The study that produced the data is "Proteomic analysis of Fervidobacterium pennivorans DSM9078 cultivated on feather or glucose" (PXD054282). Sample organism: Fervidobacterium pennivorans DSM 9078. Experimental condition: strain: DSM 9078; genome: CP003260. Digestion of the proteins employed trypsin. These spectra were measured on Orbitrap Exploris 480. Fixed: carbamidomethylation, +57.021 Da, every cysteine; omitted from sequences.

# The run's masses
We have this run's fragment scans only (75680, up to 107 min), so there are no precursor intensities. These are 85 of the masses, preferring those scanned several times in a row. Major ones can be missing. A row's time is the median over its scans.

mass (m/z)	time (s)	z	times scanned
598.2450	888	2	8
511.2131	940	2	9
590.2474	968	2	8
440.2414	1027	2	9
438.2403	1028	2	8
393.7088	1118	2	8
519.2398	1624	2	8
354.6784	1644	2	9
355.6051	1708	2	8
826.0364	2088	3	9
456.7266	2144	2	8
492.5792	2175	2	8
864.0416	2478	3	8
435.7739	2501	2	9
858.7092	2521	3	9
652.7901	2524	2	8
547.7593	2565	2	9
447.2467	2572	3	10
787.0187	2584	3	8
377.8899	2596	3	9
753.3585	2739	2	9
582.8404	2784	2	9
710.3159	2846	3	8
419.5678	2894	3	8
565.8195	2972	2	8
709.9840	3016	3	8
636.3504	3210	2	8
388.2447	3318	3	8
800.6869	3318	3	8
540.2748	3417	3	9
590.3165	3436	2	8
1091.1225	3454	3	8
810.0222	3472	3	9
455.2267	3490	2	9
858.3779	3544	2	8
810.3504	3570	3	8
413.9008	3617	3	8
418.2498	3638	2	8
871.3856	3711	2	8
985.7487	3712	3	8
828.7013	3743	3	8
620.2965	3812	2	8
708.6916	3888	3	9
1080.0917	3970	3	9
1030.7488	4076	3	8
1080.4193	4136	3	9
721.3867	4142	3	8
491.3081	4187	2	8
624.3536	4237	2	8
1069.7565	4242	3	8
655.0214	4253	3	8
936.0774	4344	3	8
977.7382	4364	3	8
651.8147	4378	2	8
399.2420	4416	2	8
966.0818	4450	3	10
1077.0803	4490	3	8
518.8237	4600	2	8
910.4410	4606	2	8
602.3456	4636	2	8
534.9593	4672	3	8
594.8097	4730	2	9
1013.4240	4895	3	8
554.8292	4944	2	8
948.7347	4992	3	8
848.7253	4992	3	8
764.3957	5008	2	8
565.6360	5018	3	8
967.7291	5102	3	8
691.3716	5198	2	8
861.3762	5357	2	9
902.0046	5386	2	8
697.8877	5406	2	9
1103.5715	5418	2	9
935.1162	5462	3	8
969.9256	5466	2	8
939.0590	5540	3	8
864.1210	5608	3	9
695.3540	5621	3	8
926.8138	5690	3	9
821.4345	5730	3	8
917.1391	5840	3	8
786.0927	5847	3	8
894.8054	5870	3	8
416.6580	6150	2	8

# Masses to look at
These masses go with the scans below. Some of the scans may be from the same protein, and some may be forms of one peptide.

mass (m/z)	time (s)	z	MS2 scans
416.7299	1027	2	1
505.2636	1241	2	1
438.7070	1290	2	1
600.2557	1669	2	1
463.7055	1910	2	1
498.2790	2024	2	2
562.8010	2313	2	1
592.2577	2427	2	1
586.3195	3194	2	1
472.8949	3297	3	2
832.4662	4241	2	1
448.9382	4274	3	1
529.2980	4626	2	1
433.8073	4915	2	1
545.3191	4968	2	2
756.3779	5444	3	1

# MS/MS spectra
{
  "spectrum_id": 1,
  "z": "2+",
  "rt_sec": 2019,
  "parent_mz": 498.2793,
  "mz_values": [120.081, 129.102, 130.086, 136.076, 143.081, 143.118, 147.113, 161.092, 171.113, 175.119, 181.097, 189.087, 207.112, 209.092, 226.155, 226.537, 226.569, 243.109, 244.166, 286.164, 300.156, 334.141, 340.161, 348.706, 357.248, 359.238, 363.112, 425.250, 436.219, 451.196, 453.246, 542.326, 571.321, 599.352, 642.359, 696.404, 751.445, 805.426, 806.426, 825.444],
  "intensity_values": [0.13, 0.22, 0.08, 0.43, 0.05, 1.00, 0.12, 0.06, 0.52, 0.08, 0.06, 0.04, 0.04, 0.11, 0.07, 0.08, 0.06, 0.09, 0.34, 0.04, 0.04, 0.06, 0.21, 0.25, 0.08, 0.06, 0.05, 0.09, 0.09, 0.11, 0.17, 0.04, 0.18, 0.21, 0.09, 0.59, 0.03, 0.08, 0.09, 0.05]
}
Peptide: GIEPGGQLPK (confidence 99%)
Protein: Thioredoxin reductase (Ferpe_0870, H9UBU1)
Assignments:
* 129.102 = y1-H2O
* 130.086 = y1-NH3
* 143.118 = a2
* 147.113 = y1
* 171.113 = b2
* 226.155 = y2-H2O
* 243.109 = int(GGQ)
* 244.166 = y2
* 300.156 = b3
* 340.161 = int(PGGQ)
* 348.706 = y7^2+
* 357.248 = y3
* 436.219 = b5-H2O
* 453.246 = int(PGGQL)
* 542.326 = y5
* 599.352 = y6
* 696.404 = y7
* 825.444 = y8

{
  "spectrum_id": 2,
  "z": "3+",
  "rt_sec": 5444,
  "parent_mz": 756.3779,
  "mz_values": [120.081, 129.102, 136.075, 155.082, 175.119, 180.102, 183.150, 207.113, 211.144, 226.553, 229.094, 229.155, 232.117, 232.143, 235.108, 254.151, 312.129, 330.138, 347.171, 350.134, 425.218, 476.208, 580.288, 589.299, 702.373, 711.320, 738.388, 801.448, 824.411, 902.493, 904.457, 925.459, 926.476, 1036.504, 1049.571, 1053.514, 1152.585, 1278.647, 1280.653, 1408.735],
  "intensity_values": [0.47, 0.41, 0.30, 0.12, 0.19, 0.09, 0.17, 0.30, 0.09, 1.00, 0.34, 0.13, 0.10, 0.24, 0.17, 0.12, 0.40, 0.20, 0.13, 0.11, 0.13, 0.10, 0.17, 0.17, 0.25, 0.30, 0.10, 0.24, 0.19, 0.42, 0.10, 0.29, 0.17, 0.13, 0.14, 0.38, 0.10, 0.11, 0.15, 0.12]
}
Peptide: NNTLPGVYGAGAVQTLMNQYR (confidence 99%)
Protein: Thioredoxin reductase (Ferpe_0870, H9UBU1)
Assignments:
* 136.075 = Imm-Y
* 175.119 = y1
* 229.094 = b2
* 254.151 = int(PGV)
* 312.129 = b3-H2O
* 330.138 = b3
* 425.218 = b4-H2O
* 580.288 = y4
* 711.320 = y5
* 824.411 = y6
* 904.457 = y17-NH3^2+
* 925.459 = y7
* 1036.504 = y8-NH3
* 1053.514 = y8
* 1152.585 = y9
* 1280.653 = y11

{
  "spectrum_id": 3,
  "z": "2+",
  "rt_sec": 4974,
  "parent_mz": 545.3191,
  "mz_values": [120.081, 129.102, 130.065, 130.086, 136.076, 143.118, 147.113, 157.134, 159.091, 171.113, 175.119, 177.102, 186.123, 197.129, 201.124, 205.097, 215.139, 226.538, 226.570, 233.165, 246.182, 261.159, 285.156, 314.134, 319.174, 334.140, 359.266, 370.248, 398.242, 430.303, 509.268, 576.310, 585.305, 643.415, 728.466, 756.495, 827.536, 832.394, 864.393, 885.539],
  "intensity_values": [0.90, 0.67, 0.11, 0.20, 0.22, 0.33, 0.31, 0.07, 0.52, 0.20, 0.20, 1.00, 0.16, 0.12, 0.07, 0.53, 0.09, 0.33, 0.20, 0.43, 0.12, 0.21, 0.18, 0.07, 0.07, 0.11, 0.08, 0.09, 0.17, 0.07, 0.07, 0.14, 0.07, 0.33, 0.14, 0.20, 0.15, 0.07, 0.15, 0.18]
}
Peptide: GFEIGNLLVK (confidence 99%)
Protein: Thioredoxin reductase (Ferpe_0870, H9UBU1)
Assignments:
* 120.081 = Imm-F
* 129.102 = y1-H2O
* 130.086 = y1-NH3
* 143.118 = int(IG-CO)
* 147.113 = y1
* 171.113 = int(IG)
* 177.102 = a2
* 205.097 = b2
* 246.182 = y2
* 285.156 = int(IGN)
* 334.140 = b3
* 359.266 = y3
* 398.242 = int(IGNL)
* 643.415 = y6
* 756.495 = y7
* 885.539 = y8

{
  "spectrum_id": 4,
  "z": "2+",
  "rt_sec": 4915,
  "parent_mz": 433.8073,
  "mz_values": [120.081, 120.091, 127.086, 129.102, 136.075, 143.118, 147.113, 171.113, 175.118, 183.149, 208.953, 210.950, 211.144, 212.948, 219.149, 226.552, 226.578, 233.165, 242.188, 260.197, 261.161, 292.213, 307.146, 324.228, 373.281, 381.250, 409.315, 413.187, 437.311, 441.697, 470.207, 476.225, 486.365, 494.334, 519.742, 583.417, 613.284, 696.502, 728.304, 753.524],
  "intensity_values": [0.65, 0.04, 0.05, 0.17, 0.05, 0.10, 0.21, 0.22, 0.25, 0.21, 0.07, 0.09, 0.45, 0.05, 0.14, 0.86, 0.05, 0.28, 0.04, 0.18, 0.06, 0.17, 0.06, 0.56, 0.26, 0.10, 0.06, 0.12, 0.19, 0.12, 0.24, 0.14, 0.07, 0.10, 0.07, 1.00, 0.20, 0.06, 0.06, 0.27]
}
Peptide: LGIPILLK (confidence 99%)
Protein: Thioredoxin reductase (Ferpe_0870, H9UBU1)
Assignments:
* 129.102 = y1-H2O
* 143.118 = a2
* 147.113 = y1
* 171.113 = b2
* 242.188 = y2-H2O
* 260.197 = y2
* 292.213 = y5^2+
* 324.228 = int(IPI)
* 373.281 = y3
* 381.250 = b4
* 437.311 = int(IPIL)
* 486.365 = y4
* 494.334 = b5
* 583.417 = y5
* 696.502 = y6
* 753.524 = y7

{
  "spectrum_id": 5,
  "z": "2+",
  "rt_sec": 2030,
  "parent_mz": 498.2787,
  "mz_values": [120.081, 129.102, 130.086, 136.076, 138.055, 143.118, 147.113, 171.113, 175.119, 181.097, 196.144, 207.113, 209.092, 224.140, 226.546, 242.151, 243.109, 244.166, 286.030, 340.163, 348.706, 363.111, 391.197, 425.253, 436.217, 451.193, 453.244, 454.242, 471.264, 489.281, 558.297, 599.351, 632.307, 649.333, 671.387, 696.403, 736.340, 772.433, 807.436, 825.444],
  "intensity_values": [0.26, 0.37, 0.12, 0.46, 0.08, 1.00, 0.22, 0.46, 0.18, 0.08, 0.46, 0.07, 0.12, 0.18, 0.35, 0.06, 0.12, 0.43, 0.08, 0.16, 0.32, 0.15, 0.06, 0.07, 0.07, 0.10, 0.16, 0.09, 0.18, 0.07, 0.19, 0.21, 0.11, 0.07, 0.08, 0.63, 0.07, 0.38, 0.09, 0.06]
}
The same precursor as scan 1 and at about the same time. The peaks in common include that scan's b2, y1, y2, y6, y7, y7^2+ and y8.
Peptide: GIEPGGQLPK (confidence 99%)
Protein: Thioredoxin reductase (Ferpe_0870, H9UBU1)
Assignments:
* 129.102 = y1-H2O
* 130.086 = y1-NH3
* 143.118 = a2
* 147.113 = y1
* 171.113 = b2
* 242.151 = int(QL)
* 243.109 = int(GGQ)
* 244.166 = y2
* 340.163 = int(PGGQ)
* 348.706 = y7^2+
* 436.217 = b5-H2O
* 453.244 = int(PGGQL)
* 599.351 = y6
* 696.403 = y7
* 807.436 = y8-H2O
* 825.444 = y8

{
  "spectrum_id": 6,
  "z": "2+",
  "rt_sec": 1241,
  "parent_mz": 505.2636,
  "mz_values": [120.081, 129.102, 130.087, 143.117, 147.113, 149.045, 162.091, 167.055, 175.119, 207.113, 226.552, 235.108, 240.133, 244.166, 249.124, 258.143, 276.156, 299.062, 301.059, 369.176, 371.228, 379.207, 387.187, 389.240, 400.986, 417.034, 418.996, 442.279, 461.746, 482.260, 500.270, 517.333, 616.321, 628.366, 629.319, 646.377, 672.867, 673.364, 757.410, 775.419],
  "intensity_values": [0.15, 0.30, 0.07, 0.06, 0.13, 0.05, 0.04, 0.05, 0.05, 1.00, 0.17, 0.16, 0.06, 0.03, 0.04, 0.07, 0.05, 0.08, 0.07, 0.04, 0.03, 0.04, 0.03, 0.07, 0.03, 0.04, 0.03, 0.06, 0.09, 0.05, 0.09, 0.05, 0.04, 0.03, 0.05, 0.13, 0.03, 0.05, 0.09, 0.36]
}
Peptide: SFEEKIEK (confidence 99%)
Protein: Thioredoxin reductase (Ferpe_0870, H9UBU1)
Assignments:
* 120.081 = Imm-F
* 129.102 = y1-H2O
* 130.087 = y1-NH3
* 147.113 = y1
* 207.113 = a2
* 235.108 = b2
* 258.143 = y2-H2O
* 276.156 = y2
* 369.176 = int(EEK-H2O)
* 371.228 = y3-H2O
* 379.207 = y6-H2O^2+
* 387.187 = int(EEK)
* 389.240 = y3
* 461.746 = y7^2+
* 500.270 = int(EEKI)
* 517.333 = y4
* 628.366 = y5-H2O
* 646.377 = y5
* 757.410 = y6-H2O
* 775.419 = y6

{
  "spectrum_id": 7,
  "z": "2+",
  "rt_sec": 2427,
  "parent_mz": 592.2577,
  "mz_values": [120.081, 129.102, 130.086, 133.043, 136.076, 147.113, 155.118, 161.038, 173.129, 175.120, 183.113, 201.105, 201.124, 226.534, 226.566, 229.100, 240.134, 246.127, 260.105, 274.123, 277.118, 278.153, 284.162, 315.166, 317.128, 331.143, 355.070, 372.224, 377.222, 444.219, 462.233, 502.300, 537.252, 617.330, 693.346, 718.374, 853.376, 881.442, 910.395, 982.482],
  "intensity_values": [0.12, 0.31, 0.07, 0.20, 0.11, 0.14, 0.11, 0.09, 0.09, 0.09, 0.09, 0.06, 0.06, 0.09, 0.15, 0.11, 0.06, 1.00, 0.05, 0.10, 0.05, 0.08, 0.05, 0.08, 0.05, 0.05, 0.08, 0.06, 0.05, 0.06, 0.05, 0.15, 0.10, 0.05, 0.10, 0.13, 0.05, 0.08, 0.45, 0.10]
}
Peptide: CIGCGVCVMK (confidence 99%)
Protein: Thioredoxin reductase (Ferpe_0870, H9UBU1)
Assignments:
* 129.102 = y1-H2O
* 130.086 = y1-NH3
* 133.043 = a1
* 147.113 = y1
* 246.127 = a2
* 260.105 = int(VC)
* 274.123 = b2
* 278.153 = y2
* 317.128 = int(CGV)
* 331.143 = b3
* 377.222 = y3
* 537.252 = y4
* 693.346 = y6
* 853.376 = y7
* 910.395 = y8

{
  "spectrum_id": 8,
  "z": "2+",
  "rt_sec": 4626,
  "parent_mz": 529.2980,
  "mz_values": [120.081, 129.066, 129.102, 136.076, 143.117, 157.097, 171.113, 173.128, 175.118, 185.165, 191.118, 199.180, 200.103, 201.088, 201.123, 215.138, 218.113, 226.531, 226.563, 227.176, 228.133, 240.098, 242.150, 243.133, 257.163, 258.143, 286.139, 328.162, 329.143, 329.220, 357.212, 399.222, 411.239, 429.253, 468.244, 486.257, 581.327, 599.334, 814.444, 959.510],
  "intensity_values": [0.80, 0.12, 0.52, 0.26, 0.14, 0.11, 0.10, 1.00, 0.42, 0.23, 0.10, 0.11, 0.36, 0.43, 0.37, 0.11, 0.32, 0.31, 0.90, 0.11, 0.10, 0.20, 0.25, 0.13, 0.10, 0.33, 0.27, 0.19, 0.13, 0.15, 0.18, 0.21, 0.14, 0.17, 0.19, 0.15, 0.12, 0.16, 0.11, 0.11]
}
Peptide: SLGVEIIQQA (confidence 99%)
Protein: Thioredoxin reductase (Ferpe_0870, H9UBU1)
Assignments:
* 173.128 = a2
* 200.103 = y2-H2O
* 201.088 = y2-NH3
* 201.123 = b2
* 218.113 = y2
* 258.143 = b3
* 286.139 = int(GVE)
* 328.162 = y3-H2O
* 329.143 = y3-NH3
* 329.220 = a4
* 357.212 = b4
* 399.222 = int(LGVE)
* 468.244 = b5-H2O
* 486.257 = b5
* 581.327 = b6-H2O
* 599.334 = b6

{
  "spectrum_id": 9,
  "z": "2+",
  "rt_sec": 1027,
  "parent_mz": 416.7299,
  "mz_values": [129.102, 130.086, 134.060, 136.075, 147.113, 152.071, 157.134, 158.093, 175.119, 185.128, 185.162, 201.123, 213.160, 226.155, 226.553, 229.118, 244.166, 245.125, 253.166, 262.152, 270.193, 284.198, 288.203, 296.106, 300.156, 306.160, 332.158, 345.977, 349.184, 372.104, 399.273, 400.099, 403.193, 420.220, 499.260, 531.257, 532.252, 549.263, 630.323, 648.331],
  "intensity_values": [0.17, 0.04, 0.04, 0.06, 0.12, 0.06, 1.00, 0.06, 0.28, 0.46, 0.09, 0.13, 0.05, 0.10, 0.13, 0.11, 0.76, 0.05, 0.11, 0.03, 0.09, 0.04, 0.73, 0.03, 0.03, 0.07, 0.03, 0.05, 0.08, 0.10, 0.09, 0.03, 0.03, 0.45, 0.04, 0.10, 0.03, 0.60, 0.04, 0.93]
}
Peptide: AIVEASSR (confidence 99%)
Protein: Thioredoxin reductase (Ferpe_0870, H9UBU1)
Assignments:
* 157.134 = a2
* 158.093 = y1-NH3
* 175.119 = y1
* 185.128 = b2
* 201.123 = int(VE-CO)
* 213.160 = int(IV)
* 229.118 = int(VE)
* 245.125 = y2-NH3
* 262.152 = y2
* 284.198 = b3
* 300.156 = int(VEA)
* 332.158 = y3-NH3
* 349.184 = y3
* 403.193 = y4-NH3
* 420.220 = y4
* 531.257 = y5-H2O
* 549.263 = y5
* 630.323 = y6-H2O
* 648.331 = y6

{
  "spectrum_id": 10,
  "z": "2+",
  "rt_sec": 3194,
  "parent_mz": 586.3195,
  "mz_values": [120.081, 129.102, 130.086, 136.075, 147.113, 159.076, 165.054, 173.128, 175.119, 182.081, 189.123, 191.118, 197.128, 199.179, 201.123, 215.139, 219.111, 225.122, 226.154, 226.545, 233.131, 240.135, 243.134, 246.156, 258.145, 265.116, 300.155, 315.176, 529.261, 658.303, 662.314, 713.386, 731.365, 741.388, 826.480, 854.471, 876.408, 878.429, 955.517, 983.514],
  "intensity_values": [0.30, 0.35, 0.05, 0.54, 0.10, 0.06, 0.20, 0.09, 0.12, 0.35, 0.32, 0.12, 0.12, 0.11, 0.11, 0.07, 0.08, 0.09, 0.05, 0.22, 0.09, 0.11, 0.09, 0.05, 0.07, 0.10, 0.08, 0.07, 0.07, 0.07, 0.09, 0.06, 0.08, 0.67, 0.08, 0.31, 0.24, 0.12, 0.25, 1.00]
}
Peptide: TGRPISEIELG (confidence 99%)
Protein: Thioredoxin reductase (Ferpe_0870, H9UBU1)
Assignments:
* 159.076 = b2
* 189.123 = y2
* 300.155 = y3-H2O
* 315.176 = b3
* 741.388 = b7
* 826.480 = a8
* 854.471 = b8
* 955.517 = a9
* 983.514 = b9

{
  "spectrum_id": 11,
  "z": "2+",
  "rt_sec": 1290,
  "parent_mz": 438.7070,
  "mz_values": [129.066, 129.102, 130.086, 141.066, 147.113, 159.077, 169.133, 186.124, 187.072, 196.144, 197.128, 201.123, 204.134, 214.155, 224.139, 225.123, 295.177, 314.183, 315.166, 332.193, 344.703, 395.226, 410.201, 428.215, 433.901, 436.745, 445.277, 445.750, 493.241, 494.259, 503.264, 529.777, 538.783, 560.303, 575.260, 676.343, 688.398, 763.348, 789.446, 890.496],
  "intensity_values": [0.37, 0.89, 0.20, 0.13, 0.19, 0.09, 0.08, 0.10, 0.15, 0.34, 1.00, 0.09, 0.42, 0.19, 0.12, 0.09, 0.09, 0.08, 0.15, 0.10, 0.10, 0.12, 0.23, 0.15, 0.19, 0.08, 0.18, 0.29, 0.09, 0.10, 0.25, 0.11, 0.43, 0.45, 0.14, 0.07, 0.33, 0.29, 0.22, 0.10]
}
Peptide: IGMGPCGGK (confidence 90%)
Protein: Thioredoxin reductase (Ferpe_0870, H9UBU1)
Assignments:
* 129.102 = y1-H2O
* 130.086 = y1-NH3
* 147.113 = y1
* 186.124 = y2-H2O
* 204.134 = y2
* 575.260 = y6

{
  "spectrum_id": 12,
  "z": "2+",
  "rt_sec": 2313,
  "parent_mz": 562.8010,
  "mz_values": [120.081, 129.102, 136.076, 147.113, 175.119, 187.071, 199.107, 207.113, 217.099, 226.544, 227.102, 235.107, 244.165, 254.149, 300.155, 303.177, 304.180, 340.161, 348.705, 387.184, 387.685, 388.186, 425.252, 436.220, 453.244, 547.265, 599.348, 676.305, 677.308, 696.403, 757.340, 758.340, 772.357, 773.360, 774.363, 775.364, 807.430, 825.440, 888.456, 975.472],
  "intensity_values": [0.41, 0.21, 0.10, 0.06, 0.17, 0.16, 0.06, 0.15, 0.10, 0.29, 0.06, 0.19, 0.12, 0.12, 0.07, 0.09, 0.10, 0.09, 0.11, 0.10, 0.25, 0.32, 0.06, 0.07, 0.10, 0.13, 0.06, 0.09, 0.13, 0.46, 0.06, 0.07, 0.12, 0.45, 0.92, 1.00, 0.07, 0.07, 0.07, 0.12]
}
Compared with scan 1, the neutral mass is about 129.04 Da heavier. Recurring here: scan 1's y1, y2, y6, y7, y7^2+ and y8. Shifted by that mass: scan 1's b2 to 300.155 (b3 here).
Peptide: EGIEPGGQLPK (confidence 99%)
Protein: Thioredoxin reductase (Ferpe_0870, H9UBU1)
Assignments:
* 129.102 = y1-H2O
* 147.113 = y1
* 187.071 = b2
* 244.165 = y2
* 300.155 = b3
* 348.705 = y7^2+
* 599.348 = y6
* 696.403 = y7
* 807.430 = y8-H2O
* 825.440 = y8

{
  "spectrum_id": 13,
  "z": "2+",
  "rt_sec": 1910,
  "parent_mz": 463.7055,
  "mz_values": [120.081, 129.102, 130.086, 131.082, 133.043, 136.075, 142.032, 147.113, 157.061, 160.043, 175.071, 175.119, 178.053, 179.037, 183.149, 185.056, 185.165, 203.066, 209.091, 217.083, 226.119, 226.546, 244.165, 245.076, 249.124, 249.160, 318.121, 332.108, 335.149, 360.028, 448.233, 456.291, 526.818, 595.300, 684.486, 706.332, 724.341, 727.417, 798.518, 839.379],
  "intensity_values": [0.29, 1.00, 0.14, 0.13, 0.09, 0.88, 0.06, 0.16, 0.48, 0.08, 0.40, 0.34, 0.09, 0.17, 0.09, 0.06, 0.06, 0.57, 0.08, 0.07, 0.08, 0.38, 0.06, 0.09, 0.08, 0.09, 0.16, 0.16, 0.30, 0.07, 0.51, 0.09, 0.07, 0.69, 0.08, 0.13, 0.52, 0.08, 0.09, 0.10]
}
Peptide: SDEFICR (confidence 99%)
Protein: Thioredoxin reductase (Ferpe_0870, H9UBU1)
Assignments:
* 120.081 = Imm-F
* 133.043 = Imm-C(cam)
* 175.071 = a2
* 175.119 = y1
* 185.056 = b2-H2O
* 203.066 = b2
* 217.083 = int(DE-CO)
* 245.076 = int(DE)
* 318.121 = y2-NH3
* 332.108 = b3
* 335.149 = y2
* 448.233 = y3
* 595.300 = y4
* 706.332 = y5-H2O
* 724.341 = y5

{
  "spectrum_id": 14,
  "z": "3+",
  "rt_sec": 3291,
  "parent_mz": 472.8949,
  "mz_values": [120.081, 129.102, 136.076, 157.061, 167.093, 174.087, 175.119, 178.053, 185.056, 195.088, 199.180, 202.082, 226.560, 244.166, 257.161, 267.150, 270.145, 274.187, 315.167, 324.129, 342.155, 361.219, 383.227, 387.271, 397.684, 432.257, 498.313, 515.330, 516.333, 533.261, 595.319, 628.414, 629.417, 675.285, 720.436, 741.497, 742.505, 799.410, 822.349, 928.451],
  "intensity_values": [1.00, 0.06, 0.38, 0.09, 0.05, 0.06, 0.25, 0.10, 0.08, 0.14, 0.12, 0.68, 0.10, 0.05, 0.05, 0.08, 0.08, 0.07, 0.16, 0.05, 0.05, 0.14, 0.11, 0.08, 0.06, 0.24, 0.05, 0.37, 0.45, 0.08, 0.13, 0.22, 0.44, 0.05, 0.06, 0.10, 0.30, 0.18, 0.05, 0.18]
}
Peptide: FFGHEGFYASVR (confidence 99%)
Protein: Thioredoxin reductase (Ferpe_0870, H9UBU1)
Assignments:
* 120.081 = Imm-F
* 136.076 = Imm-Y
* 167.093 = int(GH-CO)
* 175.119 = y1
* 195.088 = int(GH)
* 257.161 = y2-NH3
* 267.150 = a2
* 274.187 = y2
* 324.129 = int(GHE)
* 342.155 = int(FGH)
* 361.219 = y3
* 432.257 = y4
* 533.261 = y9^2+
* 595.319 = y5
* 675.285 = b6
* 799.410 = y7
* 822.349 = b7
* 928.451 = y8
Likely also present: SNLIQIVR [z=2] - b2 202.082, b3 315.167, y3 387.271, y4 515.330, y5 628.414, y6 741.497

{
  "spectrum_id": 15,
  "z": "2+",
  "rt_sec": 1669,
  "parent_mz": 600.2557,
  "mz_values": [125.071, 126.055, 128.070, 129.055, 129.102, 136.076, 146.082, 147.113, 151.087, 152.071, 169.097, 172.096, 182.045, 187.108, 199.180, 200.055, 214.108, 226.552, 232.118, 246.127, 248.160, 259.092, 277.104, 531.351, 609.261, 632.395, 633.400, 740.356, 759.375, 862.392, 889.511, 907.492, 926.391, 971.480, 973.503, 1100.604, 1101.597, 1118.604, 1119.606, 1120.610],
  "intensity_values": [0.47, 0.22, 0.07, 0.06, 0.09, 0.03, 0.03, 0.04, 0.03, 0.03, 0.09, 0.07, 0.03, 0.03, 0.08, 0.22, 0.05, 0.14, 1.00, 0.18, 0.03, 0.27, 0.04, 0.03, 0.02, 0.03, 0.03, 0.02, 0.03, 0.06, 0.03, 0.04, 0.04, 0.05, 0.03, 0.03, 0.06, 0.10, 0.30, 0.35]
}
Peptide: CIGCGVCVM[Oxidation]K (confidence 60%); or anything else (confidence 40%)
Protein: Thioredoxin reductase (Ferpe_0870, H9UBU1), if the peptide is right
Assignments:
* 129.102 = y1-H2O
* 147.113 = y1
* 246.127 = a2
* 862.392 = y8-CH4SO
* 926.391 = y8

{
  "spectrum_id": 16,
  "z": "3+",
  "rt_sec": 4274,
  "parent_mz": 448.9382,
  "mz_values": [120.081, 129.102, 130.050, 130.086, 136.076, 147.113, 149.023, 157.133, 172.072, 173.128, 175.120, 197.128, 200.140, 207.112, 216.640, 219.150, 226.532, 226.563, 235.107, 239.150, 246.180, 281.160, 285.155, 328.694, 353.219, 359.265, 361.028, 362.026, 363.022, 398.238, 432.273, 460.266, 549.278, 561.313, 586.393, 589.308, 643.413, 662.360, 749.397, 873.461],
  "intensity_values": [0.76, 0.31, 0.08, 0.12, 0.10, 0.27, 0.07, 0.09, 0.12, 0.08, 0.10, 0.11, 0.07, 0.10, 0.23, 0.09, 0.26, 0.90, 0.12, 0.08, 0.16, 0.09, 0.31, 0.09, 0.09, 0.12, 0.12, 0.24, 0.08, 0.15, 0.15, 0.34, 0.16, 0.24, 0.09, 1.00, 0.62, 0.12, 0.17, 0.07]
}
Relative to scan 3, the neutral mass is about 255.17 Da heavier. Shared peaks include that scan's y1, y2, y3 and y6. Moved by the same mass: scan 3's b2 to 460.266 (b4 here), b3 to 589.308 (b5 here).
Peptide: VRGFEIGNLLVK (confidence 99%)
Protein: Thioredoxin reductase (Ferpe_0870, H9UBU1)
Assignments:
* 120.081 = b2-NH3^2+
* 129.102 = y1-H2O
* 130.086 = y1-NH3
* 147.113 = y1
* 172.072 = int(GN)
* 239.150 = b2-NH3
* 246.180 = y2
* 285.155 = int(IGN)
* 359.265 = y3
* 398.238 = int(IGNL)
* 432.273 = a4
* 460.266 = b4
* 561.313 = a5
* 586.393 = y5
* 589.308 = b5
* 643.413 = y6
* 873.461 = b8

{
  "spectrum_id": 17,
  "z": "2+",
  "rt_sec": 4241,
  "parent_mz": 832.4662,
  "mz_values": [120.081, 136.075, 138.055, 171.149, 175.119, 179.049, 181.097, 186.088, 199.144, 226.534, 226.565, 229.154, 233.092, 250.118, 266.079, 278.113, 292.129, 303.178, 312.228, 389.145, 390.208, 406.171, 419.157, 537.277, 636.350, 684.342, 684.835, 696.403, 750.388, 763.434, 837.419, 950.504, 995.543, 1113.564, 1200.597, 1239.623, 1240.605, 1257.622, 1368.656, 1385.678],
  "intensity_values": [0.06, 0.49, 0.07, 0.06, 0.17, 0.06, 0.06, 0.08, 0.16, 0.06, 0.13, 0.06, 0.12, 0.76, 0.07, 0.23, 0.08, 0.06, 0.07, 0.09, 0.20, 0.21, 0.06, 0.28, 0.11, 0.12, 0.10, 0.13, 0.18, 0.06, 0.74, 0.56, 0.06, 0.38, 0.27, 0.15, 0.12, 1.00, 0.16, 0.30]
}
Peptide: VVIIDEGIEPGGQLPK (confidence 70%); or anything else (confidence 30%)
Protein: Thioredoxin reductase (Ferpe_0870, H9UBU1), if the peptide is right
Assignments:
* 171.149 = a2
* 199.144 = b2
* 312.228 = b3
* 696.403 = y7
* 950.504 = b9-H2O
* 995.543 = y10
* 1239.623 = y12

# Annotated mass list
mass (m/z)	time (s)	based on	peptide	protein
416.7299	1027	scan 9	AIVEASSR	Thioredoxin reductase (H9UBU1)
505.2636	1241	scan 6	SFEEKIEK	Thioredoxin reductase (H9UBU1)
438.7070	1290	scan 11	IGMGPCGGK	Thioredoxin reductase (H9UBU1)
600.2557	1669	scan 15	CIGCGVCVM[Oxidation]K (uncertain)	Thioredoxin reductase (H9UBU1), if the peptide is right
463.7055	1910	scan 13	SDEFICR	Thioredoxin reductase (H9UBU1)
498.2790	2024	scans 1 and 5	GIEPGGQLPK	Thioredoxin reductase (H9UBU1)
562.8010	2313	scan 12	EGIEPGGQLPK	Thioredoxin reductase (H9UBU1)
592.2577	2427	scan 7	CIGCGVCVMK	Thioredoxin reductase (H9UBU1)
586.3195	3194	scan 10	TGRPISEIELG	Thioredoxin reductase (H9UBU1)
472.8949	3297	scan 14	FFGHEGFYASVR	Thioredoxin reductase (H9UBU1)
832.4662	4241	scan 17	VVIIDEGIEPGGQLPK (uncertain)	Thioredoxin reductase (H9UBU1), if the peptide is right
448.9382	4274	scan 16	VRGFEIGNLLVK	Thioredoxin reductase (H9UBU1)
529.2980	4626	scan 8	SLGVEIIQQA	Thioredoxin reductase (H9UBU1)
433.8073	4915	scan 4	LGIPILLK	Thioredoxin reductase (H9UBU1)
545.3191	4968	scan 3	GFEIGNLLVK	Thioredoxin reductase (H9UBU1)
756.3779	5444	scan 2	NNTLPGVYGAGAVQTLMNQYR	Thioredoxin reductase (H9UBU1)

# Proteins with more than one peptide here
- Scans 1, 2, 3, 4, 5, 6, 7, 8, 9, 10, 11, 12, 13, 14 and 16: 14 peptides of Thioredoxin reductase (Ferpe_0870, H9UBU1). These scans cover residues 38-48, 53-74, 78-87, 130-150, 182-189, 203-210, 327-334, 422-431, 515-521, 550-558 and 572-582 of its 618 residues. Scans 15 and 17 may belong here too.